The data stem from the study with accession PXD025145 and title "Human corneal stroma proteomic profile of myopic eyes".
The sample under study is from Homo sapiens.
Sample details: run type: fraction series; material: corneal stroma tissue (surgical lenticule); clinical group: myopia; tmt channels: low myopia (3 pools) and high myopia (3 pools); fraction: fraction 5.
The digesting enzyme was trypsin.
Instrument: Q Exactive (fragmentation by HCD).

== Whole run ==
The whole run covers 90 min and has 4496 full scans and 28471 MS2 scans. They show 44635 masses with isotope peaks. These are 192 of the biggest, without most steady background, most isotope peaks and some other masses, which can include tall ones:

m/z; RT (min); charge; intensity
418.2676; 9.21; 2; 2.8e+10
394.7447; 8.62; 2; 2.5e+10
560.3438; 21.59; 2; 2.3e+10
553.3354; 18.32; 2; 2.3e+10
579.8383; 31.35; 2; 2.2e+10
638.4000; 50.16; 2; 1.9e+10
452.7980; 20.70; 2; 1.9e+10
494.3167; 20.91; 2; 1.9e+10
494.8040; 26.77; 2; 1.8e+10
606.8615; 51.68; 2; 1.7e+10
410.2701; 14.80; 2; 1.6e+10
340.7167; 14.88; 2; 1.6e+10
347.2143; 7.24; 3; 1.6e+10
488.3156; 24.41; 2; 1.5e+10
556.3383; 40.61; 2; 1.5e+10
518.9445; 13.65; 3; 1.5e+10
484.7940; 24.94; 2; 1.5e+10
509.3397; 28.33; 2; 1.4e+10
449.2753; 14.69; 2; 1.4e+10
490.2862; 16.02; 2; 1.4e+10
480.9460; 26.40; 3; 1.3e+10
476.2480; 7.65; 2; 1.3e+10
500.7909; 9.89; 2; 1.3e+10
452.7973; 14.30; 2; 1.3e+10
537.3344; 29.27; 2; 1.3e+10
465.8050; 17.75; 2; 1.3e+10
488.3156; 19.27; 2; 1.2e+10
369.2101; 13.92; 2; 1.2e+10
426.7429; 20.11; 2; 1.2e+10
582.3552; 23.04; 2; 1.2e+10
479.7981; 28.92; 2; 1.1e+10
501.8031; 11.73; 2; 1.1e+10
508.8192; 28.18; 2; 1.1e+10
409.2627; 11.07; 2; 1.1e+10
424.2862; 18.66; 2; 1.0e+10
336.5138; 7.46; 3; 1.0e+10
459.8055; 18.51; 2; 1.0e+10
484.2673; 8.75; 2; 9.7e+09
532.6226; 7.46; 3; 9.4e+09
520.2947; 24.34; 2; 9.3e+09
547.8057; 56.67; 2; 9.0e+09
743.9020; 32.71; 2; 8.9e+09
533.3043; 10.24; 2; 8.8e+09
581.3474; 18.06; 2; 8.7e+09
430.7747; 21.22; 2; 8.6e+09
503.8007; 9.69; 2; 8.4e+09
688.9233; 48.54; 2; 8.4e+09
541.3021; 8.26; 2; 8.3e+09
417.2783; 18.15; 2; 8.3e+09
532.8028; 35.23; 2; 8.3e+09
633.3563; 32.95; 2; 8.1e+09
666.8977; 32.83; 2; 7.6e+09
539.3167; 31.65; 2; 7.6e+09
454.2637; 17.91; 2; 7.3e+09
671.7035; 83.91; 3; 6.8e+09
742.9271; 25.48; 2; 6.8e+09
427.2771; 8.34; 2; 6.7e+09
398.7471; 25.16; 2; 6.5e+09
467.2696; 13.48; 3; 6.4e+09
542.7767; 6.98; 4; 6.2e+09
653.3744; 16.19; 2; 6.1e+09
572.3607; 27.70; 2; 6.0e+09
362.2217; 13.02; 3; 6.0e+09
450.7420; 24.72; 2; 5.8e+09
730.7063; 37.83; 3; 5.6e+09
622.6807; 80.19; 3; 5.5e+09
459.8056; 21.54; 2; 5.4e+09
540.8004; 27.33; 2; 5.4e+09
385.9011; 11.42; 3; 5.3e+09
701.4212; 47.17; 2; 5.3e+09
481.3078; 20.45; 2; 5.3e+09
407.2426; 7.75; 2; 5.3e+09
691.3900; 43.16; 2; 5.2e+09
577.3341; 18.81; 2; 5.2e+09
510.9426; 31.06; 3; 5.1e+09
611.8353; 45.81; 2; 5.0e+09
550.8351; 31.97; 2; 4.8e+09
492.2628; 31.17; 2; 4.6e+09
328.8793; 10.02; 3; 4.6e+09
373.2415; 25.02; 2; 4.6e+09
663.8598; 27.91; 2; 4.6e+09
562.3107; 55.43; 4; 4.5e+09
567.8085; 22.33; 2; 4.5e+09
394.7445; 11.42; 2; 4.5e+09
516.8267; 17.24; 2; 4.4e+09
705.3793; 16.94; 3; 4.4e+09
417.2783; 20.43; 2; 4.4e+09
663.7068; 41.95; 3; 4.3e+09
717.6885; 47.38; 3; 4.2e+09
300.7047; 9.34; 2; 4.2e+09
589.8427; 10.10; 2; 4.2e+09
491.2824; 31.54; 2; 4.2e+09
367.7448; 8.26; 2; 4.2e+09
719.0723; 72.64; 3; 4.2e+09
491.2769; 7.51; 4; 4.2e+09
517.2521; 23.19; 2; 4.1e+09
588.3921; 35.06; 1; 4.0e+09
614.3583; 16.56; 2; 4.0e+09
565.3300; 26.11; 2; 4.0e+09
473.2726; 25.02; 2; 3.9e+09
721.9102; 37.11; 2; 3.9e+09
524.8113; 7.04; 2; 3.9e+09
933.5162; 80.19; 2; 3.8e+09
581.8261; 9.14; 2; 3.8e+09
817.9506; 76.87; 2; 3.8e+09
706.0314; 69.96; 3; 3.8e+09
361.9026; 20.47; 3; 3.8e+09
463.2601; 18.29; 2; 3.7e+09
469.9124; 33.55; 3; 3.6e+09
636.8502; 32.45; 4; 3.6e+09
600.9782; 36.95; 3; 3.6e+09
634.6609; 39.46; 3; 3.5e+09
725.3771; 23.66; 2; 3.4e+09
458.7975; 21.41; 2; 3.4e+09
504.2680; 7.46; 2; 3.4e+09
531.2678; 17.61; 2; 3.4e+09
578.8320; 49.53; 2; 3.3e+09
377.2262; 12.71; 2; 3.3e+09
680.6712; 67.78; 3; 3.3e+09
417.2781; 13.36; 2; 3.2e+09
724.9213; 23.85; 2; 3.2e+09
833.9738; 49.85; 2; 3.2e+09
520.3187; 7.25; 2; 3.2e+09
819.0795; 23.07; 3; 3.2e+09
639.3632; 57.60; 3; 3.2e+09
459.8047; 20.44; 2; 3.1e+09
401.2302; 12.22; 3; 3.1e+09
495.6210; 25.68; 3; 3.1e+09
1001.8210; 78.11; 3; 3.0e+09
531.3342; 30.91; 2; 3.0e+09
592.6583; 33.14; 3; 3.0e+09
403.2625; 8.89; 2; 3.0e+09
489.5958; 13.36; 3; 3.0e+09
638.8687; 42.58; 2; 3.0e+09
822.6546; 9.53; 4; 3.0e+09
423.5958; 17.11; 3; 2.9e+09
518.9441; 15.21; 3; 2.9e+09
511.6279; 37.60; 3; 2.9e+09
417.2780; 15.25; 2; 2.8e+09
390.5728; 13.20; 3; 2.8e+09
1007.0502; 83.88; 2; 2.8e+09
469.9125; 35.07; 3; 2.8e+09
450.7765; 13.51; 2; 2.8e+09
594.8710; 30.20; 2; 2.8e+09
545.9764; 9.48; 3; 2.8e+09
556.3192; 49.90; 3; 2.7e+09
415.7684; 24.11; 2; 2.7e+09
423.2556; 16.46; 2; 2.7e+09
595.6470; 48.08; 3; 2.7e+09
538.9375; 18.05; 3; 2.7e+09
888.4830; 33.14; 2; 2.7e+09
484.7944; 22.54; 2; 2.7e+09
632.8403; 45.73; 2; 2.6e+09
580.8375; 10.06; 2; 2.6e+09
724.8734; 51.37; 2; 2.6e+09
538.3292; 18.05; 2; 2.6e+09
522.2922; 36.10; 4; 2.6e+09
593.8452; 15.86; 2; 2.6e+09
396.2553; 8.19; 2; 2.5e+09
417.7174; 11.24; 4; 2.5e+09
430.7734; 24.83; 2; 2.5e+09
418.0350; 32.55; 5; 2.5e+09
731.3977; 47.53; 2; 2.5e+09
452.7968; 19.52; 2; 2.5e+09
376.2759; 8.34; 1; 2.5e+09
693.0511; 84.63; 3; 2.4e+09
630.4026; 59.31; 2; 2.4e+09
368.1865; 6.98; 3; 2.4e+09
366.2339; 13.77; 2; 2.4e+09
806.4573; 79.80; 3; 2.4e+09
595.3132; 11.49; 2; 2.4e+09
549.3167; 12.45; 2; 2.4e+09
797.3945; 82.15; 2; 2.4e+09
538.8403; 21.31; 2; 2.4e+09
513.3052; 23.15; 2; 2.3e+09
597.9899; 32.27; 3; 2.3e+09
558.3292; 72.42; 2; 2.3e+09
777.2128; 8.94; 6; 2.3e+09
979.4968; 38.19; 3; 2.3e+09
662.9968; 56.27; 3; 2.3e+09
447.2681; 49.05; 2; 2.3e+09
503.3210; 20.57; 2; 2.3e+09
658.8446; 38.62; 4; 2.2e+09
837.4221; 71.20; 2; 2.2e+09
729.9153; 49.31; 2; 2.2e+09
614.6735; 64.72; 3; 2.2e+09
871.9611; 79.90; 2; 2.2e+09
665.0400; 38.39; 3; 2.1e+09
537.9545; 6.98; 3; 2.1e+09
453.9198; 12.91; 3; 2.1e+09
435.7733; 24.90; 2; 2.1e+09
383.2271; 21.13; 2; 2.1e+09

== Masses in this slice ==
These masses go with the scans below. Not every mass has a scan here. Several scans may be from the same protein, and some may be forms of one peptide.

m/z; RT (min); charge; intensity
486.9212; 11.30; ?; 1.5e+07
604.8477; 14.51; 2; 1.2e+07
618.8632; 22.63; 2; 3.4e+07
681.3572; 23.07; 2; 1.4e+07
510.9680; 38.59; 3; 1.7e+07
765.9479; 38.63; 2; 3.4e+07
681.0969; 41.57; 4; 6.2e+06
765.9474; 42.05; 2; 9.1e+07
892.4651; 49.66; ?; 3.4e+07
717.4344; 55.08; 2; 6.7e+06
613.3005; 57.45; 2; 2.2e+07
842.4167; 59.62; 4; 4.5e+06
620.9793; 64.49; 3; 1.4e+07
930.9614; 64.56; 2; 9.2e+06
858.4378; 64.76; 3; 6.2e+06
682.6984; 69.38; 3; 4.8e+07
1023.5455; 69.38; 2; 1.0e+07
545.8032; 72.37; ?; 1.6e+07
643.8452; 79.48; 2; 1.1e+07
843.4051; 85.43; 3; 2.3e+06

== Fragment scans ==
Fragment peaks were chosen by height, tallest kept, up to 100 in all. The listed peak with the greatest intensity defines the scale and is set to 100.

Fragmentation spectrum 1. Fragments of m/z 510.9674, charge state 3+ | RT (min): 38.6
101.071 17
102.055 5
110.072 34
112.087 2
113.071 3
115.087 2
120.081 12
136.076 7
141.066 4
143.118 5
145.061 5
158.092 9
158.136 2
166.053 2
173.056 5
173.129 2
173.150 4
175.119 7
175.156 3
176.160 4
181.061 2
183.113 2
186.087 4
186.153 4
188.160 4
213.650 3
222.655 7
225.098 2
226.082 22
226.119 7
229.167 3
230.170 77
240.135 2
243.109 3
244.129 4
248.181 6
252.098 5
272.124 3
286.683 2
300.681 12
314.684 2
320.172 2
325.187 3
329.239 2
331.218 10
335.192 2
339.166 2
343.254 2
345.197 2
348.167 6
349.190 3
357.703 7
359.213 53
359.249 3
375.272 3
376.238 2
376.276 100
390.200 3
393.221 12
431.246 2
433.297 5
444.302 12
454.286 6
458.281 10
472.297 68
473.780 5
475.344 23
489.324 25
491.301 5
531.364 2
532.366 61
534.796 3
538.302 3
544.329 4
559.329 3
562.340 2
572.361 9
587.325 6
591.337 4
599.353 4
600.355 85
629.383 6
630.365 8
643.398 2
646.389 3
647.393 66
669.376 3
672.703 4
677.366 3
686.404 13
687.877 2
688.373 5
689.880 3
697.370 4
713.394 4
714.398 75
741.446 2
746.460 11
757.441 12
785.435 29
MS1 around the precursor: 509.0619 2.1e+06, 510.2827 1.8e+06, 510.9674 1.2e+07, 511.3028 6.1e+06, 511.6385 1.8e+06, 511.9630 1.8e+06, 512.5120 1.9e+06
Fragment ions: {"immonium Q": 101.071, "immonium E": 102.055, "tag ion": 230.170, "int PSS": 272.124, "a1": 331.218, "b1": 359.213, "y1-NH3": 359.249, "y1": 376.276, "y4-H2O": 629.383, "y4-NH3": 630.365, "y4": 647.393, "a5": 686.404, "b5-NH3": 697.370, "b5": 714.398, "y5": 746.460, "a6": 757.441, "b6": 785.435}
Assignment: (tmt)-EGQAVAVPSSK(tmt)
Est. probability: 95%

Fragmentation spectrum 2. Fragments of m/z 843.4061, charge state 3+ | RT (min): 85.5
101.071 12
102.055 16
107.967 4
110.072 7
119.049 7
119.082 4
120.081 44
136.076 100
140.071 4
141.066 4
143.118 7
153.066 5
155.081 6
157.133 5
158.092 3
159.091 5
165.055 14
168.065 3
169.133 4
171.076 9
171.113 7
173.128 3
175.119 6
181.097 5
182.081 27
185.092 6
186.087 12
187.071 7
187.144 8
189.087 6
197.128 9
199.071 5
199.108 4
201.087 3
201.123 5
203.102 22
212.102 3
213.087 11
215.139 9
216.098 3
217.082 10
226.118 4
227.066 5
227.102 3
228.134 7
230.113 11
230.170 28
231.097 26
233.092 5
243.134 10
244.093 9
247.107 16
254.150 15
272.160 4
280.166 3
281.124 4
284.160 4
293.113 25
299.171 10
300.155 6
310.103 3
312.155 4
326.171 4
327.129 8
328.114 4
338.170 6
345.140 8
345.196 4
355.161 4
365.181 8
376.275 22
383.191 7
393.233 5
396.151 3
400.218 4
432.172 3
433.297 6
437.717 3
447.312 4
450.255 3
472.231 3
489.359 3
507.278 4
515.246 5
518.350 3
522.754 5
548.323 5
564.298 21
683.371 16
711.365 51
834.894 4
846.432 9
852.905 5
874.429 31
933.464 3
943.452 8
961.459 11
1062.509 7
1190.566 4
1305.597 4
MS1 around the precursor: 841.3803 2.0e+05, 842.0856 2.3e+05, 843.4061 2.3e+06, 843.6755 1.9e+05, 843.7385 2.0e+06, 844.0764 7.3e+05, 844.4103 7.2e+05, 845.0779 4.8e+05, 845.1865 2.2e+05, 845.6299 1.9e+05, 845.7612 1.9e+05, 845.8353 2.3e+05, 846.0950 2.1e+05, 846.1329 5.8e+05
Fragment ions: {"immonium Q": 101.071, "immonium E": 102.055, "immonium F": 120.081, "immonium Y": 136.076, "y1": 182.081, "tag ion": 230.170, "int GLT-H2O": 254.150, "int GLT": 272.160, "y2-H2O": 293.113, "int INA": 299.171, "int IEG": 300.155, "int TQD-H2O": 327.129, "int TQD": 345.140, "b1": 393.233, "int TINA": 400.218, "int STQD": 432.172, "b2": 450.255, "b3": 507.278, "b4": 564.298, "a5": 683.371, "b5": 711.365, "a6": 846.432, "b6": 874.429, "a7": 933.464, "b7-H2O": 943.452, "b7": 961.459, "b8": 1062.509, "b9": 1190.566, "b10": 1305.597}
Assignment: (tmt)-YGGGFYSTQDTINAIEGLTEY
Est. probability: 99%

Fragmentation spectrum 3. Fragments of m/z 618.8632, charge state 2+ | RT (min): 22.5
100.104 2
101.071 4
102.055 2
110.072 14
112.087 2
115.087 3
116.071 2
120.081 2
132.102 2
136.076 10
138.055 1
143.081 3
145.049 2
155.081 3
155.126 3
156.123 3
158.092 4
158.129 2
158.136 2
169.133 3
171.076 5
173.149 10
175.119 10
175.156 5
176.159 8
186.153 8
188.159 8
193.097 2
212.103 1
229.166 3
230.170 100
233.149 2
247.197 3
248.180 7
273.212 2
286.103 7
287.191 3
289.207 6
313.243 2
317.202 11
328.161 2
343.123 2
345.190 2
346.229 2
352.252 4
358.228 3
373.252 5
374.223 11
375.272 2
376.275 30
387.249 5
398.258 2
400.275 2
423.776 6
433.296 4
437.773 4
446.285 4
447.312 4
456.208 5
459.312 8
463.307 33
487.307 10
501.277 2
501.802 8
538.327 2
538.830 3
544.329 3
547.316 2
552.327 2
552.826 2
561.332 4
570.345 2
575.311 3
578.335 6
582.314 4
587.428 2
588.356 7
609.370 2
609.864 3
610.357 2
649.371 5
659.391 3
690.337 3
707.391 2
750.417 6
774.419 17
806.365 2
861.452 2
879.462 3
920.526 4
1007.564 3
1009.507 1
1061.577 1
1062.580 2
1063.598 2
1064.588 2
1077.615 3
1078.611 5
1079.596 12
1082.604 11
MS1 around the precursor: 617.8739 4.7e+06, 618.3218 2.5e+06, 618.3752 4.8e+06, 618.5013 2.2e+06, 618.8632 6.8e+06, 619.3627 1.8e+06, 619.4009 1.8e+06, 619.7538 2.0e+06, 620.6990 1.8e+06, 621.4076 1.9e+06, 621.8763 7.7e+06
Fragment ions: {"tag ion": 230.170, "a1": 289.207, "b1": 317.202, "a2": 346.229, "b2": 374.223, "y1": 376.275, "y2-NH3": 446.285, "a3": 459.312, "y2": 463.307, "b3": 487.307, "b4-H2O": 570.345, "y3": 578.335, "b4": 588.356, "precursor-H2O^2+": 609.864, "y4": 649.371, "b5": 659.391, "y5": 750.417, "b6": 774.419, "b7": 861.452, "y7": 920.526}
Assignment: (tmt)-SGLTADSK(tmt)
Est. probability: 99%

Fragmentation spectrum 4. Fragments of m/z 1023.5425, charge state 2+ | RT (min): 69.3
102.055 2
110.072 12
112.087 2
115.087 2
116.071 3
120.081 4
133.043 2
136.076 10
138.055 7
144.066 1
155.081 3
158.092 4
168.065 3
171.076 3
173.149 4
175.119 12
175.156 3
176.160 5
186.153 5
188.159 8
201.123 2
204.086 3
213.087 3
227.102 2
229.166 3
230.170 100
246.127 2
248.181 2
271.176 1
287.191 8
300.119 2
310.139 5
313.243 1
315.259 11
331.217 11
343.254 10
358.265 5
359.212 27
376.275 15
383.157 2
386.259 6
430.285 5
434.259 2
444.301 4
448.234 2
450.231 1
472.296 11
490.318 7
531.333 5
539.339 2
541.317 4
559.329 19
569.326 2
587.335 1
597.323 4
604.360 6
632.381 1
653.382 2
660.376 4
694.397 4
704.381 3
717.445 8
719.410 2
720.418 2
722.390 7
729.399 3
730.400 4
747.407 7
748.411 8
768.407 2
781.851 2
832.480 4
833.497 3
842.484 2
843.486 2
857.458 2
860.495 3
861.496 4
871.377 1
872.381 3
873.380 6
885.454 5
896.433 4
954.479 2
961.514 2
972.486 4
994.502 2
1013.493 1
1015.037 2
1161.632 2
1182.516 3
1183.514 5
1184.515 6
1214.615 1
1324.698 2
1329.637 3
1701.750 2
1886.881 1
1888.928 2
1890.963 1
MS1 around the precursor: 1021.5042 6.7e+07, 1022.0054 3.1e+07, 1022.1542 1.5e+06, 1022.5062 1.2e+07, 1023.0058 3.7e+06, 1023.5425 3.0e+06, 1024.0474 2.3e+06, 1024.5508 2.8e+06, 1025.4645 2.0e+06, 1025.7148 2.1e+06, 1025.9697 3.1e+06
Fragment ions: {"immonium E": 102.055, "immonium Y": 136.076, "tag ion": 230.170, "a1": 331.217, "y1-H2O": 358.265, "b1": 359.212, "y1": 376.275, "a2": 444.301, "b2": 472.296, "y2": 490.318, "a3": 531.333, "b3-H2O": 541.317, "b3": 559.329, "y3-NH3": 587.335, "y3": 604.360, "a4": 694.397, "b4-H2O": 704.381, "y4": 717.445, "b4": 722.390, "a5": 857.458, "b5": 885.454, "b6-H2O": 954.479, "y6": 961.514, "b6": 972.486, "precursor-NH3^2+": 1015.037, "y8": 1161.632, "b8": 1214.615, "y9": 1324.698, "b9": 1329.637}
Assignment: (tmt)-ELSYYSLEDLNNK(tmt)
Est. probability: 99%

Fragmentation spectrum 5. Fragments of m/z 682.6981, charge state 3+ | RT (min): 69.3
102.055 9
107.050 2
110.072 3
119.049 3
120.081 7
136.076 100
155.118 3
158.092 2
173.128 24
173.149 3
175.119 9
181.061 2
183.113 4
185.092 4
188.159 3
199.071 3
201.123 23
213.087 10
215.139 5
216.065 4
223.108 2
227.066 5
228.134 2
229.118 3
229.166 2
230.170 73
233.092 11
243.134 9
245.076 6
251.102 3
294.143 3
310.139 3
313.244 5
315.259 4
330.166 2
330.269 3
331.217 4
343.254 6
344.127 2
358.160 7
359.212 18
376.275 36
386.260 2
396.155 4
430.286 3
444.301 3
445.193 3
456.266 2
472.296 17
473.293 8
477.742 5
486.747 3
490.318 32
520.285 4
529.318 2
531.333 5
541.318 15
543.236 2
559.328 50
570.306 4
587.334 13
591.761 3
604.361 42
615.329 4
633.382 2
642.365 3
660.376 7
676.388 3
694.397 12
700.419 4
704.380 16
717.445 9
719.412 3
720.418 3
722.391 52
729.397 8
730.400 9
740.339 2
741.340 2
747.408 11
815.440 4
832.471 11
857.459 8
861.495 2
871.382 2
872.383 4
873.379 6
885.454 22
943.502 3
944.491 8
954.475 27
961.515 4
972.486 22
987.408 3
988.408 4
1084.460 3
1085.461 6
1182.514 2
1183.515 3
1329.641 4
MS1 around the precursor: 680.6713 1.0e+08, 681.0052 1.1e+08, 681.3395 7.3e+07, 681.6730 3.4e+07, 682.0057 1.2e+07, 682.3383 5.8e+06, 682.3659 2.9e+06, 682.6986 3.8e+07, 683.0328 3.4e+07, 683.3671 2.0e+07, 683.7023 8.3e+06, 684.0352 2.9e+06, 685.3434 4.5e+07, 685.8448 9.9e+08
The same neutral mass as scan 4, at another charge and at about the same time. Recurring here: scan 4's b5, b6, b9, y1, y2, y3, y4 and y6.
Fragment ions: {"immonium E": 102.055, "immonium Y": 136.076, "int LS-CO": 173.128, "int LS-H2O": 183.113, "int LS": 201.123, "int LE-CO": 215.139, "int SY-CO": 223.108, "int ED-H2O": 227.066, "int LN": 228.134, "int DL": 229.118, "tag ion": 230.170, "int SY-H2O": 233.092, "int LE": 243.134, "int ED": 245.076, "int SY": 251.102, "int SLE": 330.166, "a1": 331.217, "int LED": 358.160, "b1": 359.212, "y1": 376.275, "a2": 444.301, "int SLED": 445.193, "b2": 472.296, "y2-NH3": 473.293, "y2": 490.318, "a3": 531.333, "b3-H2O": 541.318, "b3": 559.328, "y3-NH3": 587.334, "y3": 604.361, "a4": 694.397, "y4-NH3": 700.419, "b4-H2O": 704.380, "y4": 717.445, "b4": 722.391, "y5-NH3": 815.440, "y5": 832.471, "a5": 857.459, "b5": 885.454, "y6-H2O": 943.502, "y6-NH3": 944.491, "b6-H2O": 954.475, "y6": 961.515, "b6": 972.486, "b9": 1329.641}
Assignment: (tmt)-ELSYYSLEDLNNK(tmt)
Est. probability: 99%

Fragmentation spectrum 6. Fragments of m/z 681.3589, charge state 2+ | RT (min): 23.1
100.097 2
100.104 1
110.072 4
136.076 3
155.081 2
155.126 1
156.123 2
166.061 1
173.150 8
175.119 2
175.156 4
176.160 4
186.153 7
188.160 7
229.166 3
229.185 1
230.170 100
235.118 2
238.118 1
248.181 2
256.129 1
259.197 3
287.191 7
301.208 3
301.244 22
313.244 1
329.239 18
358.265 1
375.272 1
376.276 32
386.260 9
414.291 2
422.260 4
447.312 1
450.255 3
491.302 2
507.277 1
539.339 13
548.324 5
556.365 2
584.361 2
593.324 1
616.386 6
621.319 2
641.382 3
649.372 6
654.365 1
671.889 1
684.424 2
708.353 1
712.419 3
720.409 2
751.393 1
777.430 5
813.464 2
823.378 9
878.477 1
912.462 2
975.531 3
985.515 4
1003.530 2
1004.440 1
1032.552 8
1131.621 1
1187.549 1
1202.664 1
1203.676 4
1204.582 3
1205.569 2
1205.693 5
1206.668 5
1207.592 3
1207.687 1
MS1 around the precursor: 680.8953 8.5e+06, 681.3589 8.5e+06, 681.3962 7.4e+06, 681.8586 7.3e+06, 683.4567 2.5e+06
Fragment ions: {"immonium Y": 136.076, "tag ion": 230.170, "a1": 259.197, "b1": 287.191, "y1-H2O": 358.265, "y1": 376.276, "a2": 422.260, "b2": 450.255, "b3": 507.277, "y2": 539.339, "a4": 593.324, "b4": 621.319, "y3": 654.365, "b5": 708.353, "b6": 823.378, "y6": 912.462}
Assignment: (tmt)-GYGNSDYK(tmt)
Est. probability: 99%
Another precursor seems to contribute: (tmt)-VGPTGATGDK(tmt)/2 at m/z 680.89, with b2 386.260, y2 491.302, y3 548.324, b4 584.361, b5 641.382, y4 649.372, b6 712.419, y5 720.409, y6 777.430, b7 813.464, y7 878.477, y8 975.531, b9 985.515, y9 1032.552

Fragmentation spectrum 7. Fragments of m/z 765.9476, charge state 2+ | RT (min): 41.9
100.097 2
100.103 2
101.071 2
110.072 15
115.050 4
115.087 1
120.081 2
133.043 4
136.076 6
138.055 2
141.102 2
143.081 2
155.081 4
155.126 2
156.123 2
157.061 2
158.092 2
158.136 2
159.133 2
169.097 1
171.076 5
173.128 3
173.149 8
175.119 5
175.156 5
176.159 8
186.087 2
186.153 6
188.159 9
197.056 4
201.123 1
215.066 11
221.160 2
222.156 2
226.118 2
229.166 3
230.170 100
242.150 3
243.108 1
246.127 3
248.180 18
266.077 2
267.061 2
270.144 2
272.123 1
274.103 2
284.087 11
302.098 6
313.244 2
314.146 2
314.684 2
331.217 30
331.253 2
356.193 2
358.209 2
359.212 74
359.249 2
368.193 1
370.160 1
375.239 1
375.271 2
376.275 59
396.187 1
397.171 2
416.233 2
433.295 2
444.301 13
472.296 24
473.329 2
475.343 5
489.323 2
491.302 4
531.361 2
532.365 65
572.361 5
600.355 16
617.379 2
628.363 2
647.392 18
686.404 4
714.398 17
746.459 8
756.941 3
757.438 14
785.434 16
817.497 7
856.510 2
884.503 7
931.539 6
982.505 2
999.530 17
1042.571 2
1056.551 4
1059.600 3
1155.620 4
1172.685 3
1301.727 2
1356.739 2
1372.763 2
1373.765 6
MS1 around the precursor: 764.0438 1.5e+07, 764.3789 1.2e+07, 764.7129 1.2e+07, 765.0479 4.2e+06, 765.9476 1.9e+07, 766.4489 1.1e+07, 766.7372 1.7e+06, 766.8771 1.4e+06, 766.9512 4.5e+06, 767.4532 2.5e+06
The same neutral mass as scan 1, in a different charge state, but 3 min later. The peaks in common include that scan's b1, b5, b6, y1, y4 and y5.
Fragment ions: {"immonium Q": 101.071, "tag ion": 230.170, "int AVA": 242.150, "int PSS": 272.123, "a1": 331.217, "int GQAV": 356.193, "b1": 359.212, "y1-NH3": 359.249, "y1": 376.275, "b2": 416.233, "y4": 647.392, "a5": 686.404, "b5": 714.398, "y5": 746.459, "precursor-H2O^2+": 756.941, "precursor-NH3^2+": 757.438, "b6": 785.434, "y6": 817.497, "a7": 856.510, "b7": 884.503, "b10": 1155.620, "y10": 1172.685}
Assignment: (tmt)-EGQAVAVPSSK(tmt)
Est. probability: 95%

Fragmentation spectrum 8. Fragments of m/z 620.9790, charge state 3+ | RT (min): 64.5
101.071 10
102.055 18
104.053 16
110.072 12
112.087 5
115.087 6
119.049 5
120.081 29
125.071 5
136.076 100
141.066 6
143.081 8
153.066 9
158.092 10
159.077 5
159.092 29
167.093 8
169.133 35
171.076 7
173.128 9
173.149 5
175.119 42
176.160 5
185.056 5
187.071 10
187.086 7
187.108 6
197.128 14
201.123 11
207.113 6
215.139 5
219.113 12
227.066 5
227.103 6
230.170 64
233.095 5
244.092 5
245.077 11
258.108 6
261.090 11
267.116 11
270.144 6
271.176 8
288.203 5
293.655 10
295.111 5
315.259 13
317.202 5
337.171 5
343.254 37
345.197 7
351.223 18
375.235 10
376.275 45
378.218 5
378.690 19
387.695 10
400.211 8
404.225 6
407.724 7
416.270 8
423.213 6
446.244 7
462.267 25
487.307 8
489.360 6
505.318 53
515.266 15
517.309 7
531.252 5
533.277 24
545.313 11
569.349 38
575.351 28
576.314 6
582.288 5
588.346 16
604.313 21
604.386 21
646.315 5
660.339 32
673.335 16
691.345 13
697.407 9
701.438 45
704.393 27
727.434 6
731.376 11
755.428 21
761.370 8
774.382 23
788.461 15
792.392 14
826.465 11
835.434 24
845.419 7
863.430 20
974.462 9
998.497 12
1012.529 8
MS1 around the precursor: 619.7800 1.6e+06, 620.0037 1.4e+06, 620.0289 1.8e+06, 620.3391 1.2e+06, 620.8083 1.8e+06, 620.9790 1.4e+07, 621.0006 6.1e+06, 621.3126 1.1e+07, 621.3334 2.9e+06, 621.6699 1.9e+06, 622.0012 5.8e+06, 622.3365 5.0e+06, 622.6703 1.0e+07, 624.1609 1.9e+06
Fragment ions: {"immonium E": 102.055, "immonium M": 104.053, "immonium R-NH3": 112.087, "immonium Y": 136.076, "y1-NH3": 158.092, "y1": 175.119, "tag ion": 230.170, "y2-NH3": 271.176, "y2": 288.203, "a1": 317.202, "b1": 345.197, "y3": 375.235, "b2": 446.244, "y4": 462.267, "b3-H2O": 515.266, "b3": 533.277, "y5": 575.351, "b4": 604.313, "b5-H2O": 673.335, "b5": 691.345, "y6": 704.393, "b6-H2O": 774.382, "b6": 792.392, "y7": 835.434, "b7-H2O": 845.419, "b7": 863.430, "y8": 998.497}
Assignment: (tmt)-DTSASTAYMELSSLR
Est. probability: 99%
Another precursor seems to contribute: (tmt)-SVEDAQDVSLALTQR/3 at m/z 621.00, with y3 404.225, b2 416.270, y4 517.309, b3 545.313, y5 588.346, b4 660.339, b5 731.376, y7 788.461, b7 974.462

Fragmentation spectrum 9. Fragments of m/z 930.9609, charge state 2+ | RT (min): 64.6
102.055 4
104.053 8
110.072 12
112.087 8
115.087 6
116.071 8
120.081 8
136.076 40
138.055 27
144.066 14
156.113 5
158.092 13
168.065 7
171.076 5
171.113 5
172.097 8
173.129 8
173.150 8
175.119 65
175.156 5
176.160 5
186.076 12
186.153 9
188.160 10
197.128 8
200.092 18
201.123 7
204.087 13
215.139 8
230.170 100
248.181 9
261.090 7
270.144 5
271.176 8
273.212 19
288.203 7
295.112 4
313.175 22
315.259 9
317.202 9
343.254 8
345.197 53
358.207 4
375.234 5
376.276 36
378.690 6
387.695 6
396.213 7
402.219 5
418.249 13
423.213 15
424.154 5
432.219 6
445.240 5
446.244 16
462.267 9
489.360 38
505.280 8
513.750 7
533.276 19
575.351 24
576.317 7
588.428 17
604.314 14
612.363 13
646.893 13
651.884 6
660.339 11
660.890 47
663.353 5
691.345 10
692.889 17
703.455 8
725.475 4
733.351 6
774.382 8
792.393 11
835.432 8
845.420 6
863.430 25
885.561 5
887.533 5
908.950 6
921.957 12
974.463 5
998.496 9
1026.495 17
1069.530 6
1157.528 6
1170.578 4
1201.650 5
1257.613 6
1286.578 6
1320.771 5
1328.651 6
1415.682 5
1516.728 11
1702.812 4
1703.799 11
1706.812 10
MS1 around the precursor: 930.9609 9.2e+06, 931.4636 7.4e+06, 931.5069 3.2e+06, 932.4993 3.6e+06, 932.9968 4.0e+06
The same neutral mass as scan 8, in a different charge state and at about the same time. Recurring here: that scan's b7, y1, y2, y3, y4, y5, y7 and y8.
Fragment ions: {"immonium E": 102.055, "immonium M": 104.053, "immonium R-NH3": 112.087, "immonium Y": 136.076, "y1-NH3": 158.092, "y1": 175.119, "tag ion": 230.170, "y2-NH3": 271.176, "y2": 288.203, "a1": 317.202, "b1": 345.197, "y3-NH3": 358.207, "y3": 375.234, "a2": 418.249, "int YME": 424.154, "y4-NH3": 445.240, "b2": 446.244, "y4": 462.267, "a3": 505.280, "b3": 533.276, "y5": 575.351, "a4": 576.317, "b4": 604.314, "a5": 663.353, "b5": 691.345, "b6-H2O": 774.382, "b6": 792.393, "y7": 835.432, "b7-H2O": 845.420, "b7": 863.430, "precursor-H2O^2+": 921.957, "y8": 998.496, "b8": 1026.495, "y9": 1069.530, "b9": 1157.528, "y10": 1170.578, "y11": 1257.613, "b10": 1286.578, "y12": 1328.651, "y13": 1415.682, "y14": 1516.728}
Assignment: (tmt)-DTSASTAYMELSSLR
Est. probability: 99%

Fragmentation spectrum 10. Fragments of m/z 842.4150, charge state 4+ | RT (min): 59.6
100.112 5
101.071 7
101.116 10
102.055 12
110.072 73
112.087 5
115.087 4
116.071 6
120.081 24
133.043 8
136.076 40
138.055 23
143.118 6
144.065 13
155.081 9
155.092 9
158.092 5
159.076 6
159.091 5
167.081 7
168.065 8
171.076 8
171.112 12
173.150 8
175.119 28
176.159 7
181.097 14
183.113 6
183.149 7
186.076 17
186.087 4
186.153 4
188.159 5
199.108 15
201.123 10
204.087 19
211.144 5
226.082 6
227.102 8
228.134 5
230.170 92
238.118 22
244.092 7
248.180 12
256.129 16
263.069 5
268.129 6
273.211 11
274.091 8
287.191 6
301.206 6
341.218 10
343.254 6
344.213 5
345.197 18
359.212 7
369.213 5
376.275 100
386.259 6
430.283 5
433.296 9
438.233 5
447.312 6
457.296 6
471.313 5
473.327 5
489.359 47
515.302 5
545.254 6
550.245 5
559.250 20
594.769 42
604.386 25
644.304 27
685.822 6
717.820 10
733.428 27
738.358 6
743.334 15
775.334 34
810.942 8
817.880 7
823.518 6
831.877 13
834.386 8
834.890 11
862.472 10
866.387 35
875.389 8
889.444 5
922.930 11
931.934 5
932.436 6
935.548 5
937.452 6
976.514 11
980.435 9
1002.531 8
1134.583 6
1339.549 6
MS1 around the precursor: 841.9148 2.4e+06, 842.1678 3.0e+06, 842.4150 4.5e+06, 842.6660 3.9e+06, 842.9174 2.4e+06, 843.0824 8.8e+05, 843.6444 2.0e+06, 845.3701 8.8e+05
Fragment ions: {"immonium E": 102.055, "immonium H": 110.072, "tag ion": 230.170, "int PTG-H2O": 238.118, "int PTG": 256.129, "b1": 359.212, "int LPTG": 369.213, "y1": 376.275, "y2": 489.359, "b9-H2O^2+": 550.245, "b9^2+": 559.250, "b10^2+": 594.769, "y3": 604.386, "b11^2+": 644.304, "b12^2+": 717.820, "y4": 733.428, "b13^2+": 775.334, "b14^2+": 831.877, "y5": 862.472, "b15-H2O^2+": 866.387, "b15^2+": 875.389, "b16-H2O^2+": 922.930, "b16^2+": 931.934, "b16^2+ isotope": 932.436, "y6": 976.514, "b8": 980.435, "y8": 1134.583}
Assignment: (tmt)-EESSSGSSHAVM(ox)DISLPTGISANEEDLK(tmt) as its M+2 isotope
Est. probability: 98%

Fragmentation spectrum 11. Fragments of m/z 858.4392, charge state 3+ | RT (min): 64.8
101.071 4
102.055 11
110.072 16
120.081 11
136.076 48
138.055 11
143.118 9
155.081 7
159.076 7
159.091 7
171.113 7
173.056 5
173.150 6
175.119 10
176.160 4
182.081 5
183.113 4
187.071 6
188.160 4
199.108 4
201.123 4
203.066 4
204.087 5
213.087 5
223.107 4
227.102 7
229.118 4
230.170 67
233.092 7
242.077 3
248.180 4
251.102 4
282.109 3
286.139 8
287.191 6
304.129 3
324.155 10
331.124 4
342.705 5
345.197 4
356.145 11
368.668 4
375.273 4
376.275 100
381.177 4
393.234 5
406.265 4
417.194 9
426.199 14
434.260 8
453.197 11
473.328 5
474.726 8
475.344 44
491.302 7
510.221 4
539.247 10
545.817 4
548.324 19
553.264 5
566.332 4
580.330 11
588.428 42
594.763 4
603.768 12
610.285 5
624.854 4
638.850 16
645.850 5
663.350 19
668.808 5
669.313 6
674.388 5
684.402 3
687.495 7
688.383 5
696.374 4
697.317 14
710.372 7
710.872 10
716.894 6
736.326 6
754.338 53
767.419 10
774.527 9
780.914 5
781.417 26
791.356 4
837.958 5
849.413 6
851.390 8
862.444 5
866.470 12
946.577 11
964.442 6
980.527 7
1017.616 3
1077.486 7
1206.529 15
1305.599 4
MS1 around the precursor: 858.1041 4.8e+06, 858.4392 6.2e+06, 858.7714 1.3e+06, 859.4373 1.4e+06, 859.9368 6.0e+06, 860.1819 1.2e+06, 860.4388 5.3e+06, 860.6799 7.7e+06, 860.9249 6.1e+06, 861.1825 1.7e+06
Fragment ions: {"immonium E": 102.055, "immonium Y": 136.076, "tag ion": 230.170, "int PPE": 324.155, "int SAGD": 331.124, "int PEE": 356.145, "y1": 376.275, "int GPPE": 381.177, "b1": 393.234, "int PPEE": 453.197, "y2": 475.344, "b2": 553.264, "y3": 588.428, "b3": 610.285, "y4": 687.495, "b4": 697.317, "b5-H2O": 736.326, "b5": 754.338, "y5": 774.527, "b6": 851.390, "y7": 946.577, "y8": 1017.616, "b8": 1077.486, "b9": 1206.529, "b10": 1305.599}
Assignment: (tmt)-YC(cam)GSGPPEEVYSAGDSVLVK(tmt) as its M+1 isotope
Est. probability: 99%

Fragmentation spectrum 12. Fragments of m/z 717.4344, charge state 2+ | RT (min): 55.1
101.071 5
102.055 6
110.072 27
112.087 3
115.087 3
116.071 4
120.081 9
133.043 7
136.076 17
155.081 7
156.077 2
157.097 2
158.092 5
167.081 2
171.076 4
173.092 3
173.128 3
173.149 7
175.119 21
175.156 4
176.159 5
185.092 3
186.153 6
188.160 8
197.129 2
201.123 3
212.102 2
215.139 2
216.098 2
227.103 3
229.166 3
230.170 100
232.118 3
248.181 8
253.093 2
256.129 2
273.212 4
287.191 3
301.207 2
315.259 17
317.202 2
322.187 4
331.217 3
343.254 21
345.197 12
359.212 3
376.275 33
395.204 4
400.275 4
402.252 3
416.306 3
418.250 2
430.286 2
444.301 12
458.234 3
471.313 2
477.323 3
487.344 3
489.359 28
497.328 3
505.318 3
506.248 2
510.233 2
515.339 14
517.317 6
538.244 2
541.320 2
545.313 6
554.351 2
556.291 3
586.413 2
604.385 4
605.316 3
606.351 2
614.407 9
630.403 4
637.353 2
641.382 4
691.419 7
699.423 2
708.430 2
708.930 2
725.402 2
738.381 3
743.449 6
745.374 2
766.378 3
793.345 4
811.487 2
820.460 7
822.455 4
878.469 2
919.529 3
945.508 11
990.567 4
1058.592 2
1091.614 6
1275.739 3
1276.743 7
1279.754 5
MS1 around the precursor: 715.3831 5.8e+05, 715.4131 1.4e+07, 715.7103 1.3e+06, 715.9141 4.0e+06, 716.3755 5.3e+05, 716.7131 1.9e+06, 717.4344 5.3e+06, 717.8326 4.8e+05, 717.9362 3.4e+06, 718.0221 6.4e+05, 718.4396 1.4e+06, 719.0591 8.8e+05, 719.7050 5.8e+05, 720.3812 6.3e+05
Fragment ions: {"immonium E": 102.055, "tag ion": 230.170, "a1": 315.259, "b1": 343.254, "y1": 376.275, "a2": 416.306, "b2": 444.301, "a3": 487.344, "y2": 489.359, "b3-H2O": 497.328, "b3": 515.339, "a4": 586.413, "y3": 604.385, "b4": 614.407, "y4": 691.419, "precursor-H2O^2+": 708.430, "precursor-H2O^2+ isotope": 708.930, "b5": 743.449, "y5": 820.460, "y6": 919.529, "b7": 945.508, "y7": 990.567, "b8": 1058.592, "y8": 1091.614}
Assignment: (tmt)-LTAVESDLK(tmt)
Est. probability: 99%

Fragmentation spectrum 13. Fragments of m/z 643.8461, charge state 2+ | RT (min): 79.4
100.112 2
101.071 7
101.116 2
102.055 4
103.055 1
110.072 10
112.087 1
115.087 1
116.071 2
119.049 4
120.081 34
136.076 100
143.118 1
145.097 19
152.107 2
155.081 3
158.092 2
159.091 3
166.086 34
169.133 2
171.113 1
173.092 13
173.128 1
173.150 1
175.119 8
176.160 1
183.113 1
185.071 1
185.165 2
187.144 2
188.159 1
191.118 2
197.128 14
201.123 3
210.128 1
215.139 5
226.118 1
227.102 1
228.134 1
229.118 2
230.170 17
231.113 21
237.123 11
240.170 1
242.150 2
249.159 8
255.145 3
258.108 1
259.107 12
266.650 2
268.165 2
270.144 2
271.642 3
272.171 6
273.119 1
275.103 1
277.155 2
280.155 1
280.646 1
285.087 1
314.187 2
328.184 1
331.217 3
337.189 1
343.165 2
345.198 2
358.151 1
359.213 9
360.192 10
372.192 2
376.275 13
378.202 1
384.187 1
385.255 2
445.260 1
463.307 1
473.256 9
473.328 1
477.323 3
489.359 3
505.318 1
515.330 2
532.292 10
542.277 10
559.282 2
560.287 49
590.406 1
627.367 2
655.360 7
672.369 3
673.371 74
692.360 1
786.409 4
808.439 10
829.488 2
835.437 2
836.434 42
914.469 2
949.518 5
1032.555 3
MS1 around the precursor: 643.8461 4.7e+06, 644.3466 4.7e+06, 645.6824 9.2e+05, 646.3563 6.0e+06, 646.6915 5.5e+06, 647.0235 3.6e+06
Fragment ions: {"immonium E": 102.055, "immonium F": 120.081, "immonium Y": 136.076, "int TA-CO": 145.097, "int TA-H2O": 155.081, "y1": 166.086, "int TA": 173.092, "int SL-CO": 173.128, "int SL-H2O": 183.113, "int LT-CO": 187.144, "int LT-H2O": 197.128, "int SL": 201.123, "int LT": 215.139, "tag ion": 230.170, "y2": 237.123, "int LY-CO": 249.159, "int LY": 277.155, "a1": 331.217, "b1": 359.213, "int YLT-H2O": 360.192, "int YLT": 378.202, "a2": 445.260, "b2": 473.256, "a3": 532.292, "b3-H2O": 542.277, "b3": 560.287, "b4-H2O": 655.360, "b4": 673.371, "a5": 808.439, "b5": 836.434, "b6": 949.518, "b7-H2O": 1032.555}
Assignment: (tmt)-ENSLYLTAF
Est. probability: 99%

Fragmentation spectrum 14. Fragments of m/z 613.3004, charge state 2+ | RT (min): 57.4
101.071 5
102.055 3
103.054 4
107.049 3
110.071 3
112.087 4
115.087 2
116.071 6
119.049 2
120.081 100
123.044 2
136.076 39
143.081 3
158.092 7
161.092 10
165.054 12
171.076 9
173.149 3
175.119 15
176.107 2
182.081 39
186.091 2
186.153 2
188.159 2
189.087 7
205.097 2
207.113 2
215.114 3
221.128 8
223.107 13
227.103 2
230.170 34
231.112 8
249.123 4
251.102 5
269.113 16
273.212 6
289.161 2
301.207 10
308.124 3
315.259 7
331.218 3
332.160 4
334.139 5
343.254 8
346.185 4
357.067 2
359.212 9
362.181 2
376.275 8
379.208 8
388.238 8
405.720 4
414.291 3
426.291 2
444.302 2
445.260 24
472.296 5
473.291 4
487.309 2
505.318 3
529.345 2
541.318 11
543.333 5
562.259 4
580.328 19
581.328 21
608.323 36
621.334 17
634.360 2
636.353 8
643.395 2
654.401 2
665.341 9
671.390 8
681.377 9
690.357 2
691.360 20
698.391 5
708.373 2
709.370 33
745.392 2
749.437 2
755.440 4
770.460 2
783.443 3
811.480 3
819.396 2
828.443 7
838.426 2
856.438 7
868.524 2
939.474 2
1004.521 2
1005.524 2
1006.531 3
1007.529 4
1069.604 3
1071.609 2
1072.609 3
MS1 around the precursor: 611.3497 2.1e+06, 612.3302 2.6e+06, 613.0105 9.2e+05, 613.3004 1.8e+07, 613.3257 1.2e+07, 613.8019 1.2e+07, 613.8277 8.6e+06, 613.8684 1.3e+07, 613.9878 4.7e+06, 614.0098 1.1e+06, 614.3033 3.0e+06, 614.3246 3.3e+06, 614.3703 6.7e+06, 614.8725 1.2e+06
Fragment ions: {"immonium F": 120.081, "immonium Y": 136.076, "int TS-CO": 161.092, "int TS-H2O": 171.076, "y1": 182.081, "int TS": 189.087, "int TF-CO": 221.128, "tag ion": 230.170, "int TF-H2O": 231.112, "int TF": 249.123, "y2-H2O": 251.102, "y2": 269.113, "a1": 273.212, "b1": 301.207, "int SGY": 308.124, "b2": 388.238, "b3": 445.260, "a4": 580.328, "b4": 608.323, "a5": 681.377, "b5-H2O": 691.360, "b5": 709.370, "a6": 828.443, "b6-H2O": 838.426, "b6": 856.438, "b7-H2O": 939.474}
Assignment: (tmt)-ASGYTFTSY
Est. probability: 99%

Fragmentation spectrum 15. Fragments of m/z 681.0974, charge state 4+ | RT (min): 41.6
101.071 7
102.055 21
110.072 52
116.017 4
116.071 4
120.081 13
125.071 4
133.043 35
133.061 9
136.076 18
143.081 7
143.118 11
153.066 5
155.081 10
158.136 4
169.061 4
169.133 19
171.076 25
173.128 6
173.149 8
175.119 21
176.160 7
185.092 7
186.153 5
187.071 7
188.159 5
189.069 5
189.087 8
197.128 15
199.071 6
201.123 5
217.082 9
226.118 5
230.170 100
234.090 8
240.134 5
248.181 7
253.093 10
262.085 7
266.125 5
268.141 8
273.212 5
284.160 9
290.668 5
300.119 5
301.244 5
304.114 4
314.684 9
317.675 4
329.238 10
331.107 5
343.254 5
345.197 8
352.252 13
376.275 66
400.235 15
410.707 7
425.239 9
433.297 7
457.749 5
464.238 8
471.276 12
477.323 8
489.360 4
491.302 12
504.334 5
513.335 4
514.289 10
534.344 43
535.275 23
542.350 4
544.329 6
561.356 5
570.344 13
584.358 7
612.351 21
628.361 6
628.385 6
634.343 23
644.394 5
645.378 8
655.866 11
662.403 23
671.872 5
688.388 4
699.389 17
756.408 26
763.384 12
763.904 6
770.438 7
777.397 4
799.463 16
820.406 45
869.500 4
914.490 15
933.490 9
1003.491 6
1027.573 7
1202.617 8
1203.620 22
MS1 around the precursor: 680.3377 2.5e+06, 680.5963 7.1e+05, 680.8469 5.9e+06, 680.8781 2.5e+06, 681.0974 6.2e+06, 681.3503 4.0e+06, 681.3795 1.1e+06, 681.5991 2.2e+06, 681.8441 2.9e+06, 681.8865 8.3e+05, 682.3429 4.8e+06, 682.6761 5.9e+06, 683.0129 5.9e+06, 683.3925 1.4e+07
Fragment ions: {"immonium Q": 101.071, "immonium E": 102.055, "immonium H": 110.072, "immonium C(cam)": 133.043, "tag ion": 230.170, "int SPV": 284.160, "int SES": 304.114, "y1": 376.275, "y5^2+": 400.235, "int PVID": 425.239, "y6^2+": 457.749, "b2": 464.238, "b3-CH4SO": 471.276, "y2": 477.323, "y7^2+": 514.289, "y3": 534.344, "b3": 535.275, "b4-CH4SO": 570.344, "y9^2+": 612.351, "b4": 634.343, "y4-H2O": 644.394, "y4-NH3": 645.378, "y10^2+": 655.866, "y4": 662.403, "b5-CH4SO": 699.389, "b6-CH4SO": 756.408, "b5": 763.384, "y12^2+": 763.904, "y5": 799.463, "b6": 820.406, "y6": 914.490, "b7": 933.490, "y7": 1027.573}
Assignment: (tmt)-M(ox)SAVEGIC(cam)TSESPVIDHQGTK(tmt) as its M+1 isotope
Est. probability: 99%

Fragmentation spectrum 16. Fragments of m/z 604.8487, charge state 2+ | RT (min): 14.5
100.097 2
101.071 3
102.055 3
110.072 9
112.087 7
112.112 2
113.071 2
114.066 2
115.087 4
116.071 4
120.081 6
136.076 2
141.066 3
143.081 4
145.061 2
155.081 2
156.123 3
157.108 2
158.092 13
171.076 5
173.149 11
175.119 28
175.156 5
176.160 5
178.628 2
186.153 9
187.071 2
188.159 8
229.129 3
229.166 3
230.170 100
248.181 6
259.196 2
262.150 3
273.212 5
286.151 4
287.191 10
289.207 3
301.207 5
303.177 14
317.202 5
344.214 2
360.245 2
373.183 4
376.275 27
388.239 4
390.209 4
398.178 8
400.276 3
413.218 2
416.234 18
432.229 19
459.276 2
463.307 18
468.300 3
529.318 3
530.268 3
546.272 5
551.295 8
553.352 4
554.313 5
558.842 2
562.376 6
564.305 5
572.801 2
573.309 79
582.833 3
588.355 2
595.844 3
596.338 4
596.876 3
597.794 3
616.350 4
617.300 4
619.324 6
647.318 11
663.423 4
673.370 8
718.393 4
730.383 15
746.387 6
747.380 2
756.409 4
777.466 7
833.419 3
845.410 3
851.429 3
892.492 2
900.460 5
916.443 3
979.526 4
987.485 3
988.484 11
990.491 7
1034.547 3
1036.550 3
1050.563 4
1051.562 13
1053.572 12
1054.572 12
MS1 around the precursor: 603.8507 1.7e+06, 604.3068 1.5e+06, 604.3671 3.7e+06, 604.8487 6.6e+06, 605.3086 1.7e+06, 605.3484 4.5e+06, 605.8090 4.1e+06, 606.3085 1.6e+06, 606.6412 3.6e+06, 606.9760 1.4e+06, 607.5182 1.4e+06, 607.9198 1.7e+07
Fragment ions: {"tag ion": 230.170, "a1": 289.207, "b1": 317.202, "y1": 376.275, "b2": 432.229, "y2": 463.307, "b3": 546.272, "y3": 562.376, "precursor-H2O^2+": 595.844, "precursor-NH3^2+": 596.338, "a4": 619.324, "b4": 647.318, "y4": 663.423, "a5": 718.393, "b5": 746.387, "y5": 777.466, "b6": 833.419, "y6": 892.492}
Assignment: (tmt)-SDNTVSK(tmt)
Est. probability: 99%

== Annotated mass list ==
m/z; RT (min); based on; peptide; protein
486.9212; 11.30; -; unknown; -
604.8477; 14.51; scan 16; (tmt)-SDNTVSK(tmt); BMP1 (or a close relative)
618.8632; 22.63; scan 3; (tmt)-SGLTADSK(tmt); BMP1
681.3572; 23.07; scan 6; (tmt)-GYGNSDYK(tmt); C5
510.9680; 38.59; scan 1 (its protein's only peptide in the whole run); (tmt)-EGQAVAVPSSK(tmt); BNC2 (rests on one peptide)
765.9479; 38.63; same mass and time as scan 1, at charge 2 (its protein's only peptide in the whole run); (tmt)-EGQAVAVPSSK(tmt); BNC2 (rests on one peptide)
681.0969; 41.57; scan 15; (tmt)-M(ox)SAVEGIC(cam)TSESPVIDHQGTK(tmt) as its M+1 isotope; C5
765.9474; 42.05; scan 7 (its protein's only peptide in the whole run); (tmt)-EGQAVAVPSSK(tmt); BNC2 (rests on one peptide)
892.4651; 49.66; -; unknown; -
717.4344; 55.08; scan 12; (tmt)-LTAVESDLK(tmt); COLEC12
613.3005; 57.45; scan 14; (tmt)-ASGYTFTSY; IGHV1-3 (or a close relative)
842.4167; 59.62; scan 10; (tmt)-EESSSGSSHAVM(ox)DISLPTGISANEEDLK(tmt) as its M+2 isotope; C5
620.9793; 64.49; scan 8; (tmt)-DTSASTAYMELSSLR; IGHV1-3
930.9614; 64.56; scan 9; (tmt)-DTSASTAYMELSSLR; IGHV1-3
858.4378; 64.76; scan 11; (tmt)-YC(cam)GSGPPEEVYSAGDSVLVK(tmt) as its M+1 isotope; BMP1
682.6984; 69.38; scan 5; (tmt)-ELSYYSLEDLNNK(tmt); C5
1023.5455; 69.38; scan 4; (tmt)-ELSYYSLEDLNNK(tmt); C5
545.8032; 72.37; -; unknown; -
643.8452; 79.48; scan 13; (tmt)-ENSLYLTAF; C5
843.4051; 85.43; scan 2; (tmt)-YGGGFYSTQDTINAIEGLTEY; C5

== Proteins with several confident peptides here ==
- Scans 2, 4, 5, 6, 10, 13 and 15: 6 peptides of Complement C5 (C5, P01031). These scans cover residues 309-321, 859-879, 1139-1147, 1280-1300, 1393-1400 and 1413-1440 of its 1676 residues.
- Scans 3, 11 and 16: 3 peptides of Bone morphogenetic protein 1 (BMP1, P13497). These scans cover residues 653-660, 687-693 and 938-957 of its 986 residues. 1 of the peptides could also come from a close relative.
- Scans 8, 9 and 14: 2 peptides of Immunoglobulin heavy variable 1-3 (IGHV1-3, A0A0C4DH29). These scans cover residues 43-51 and 92-106 of its 117 residues. 1 of the peptides could also come from a close relative.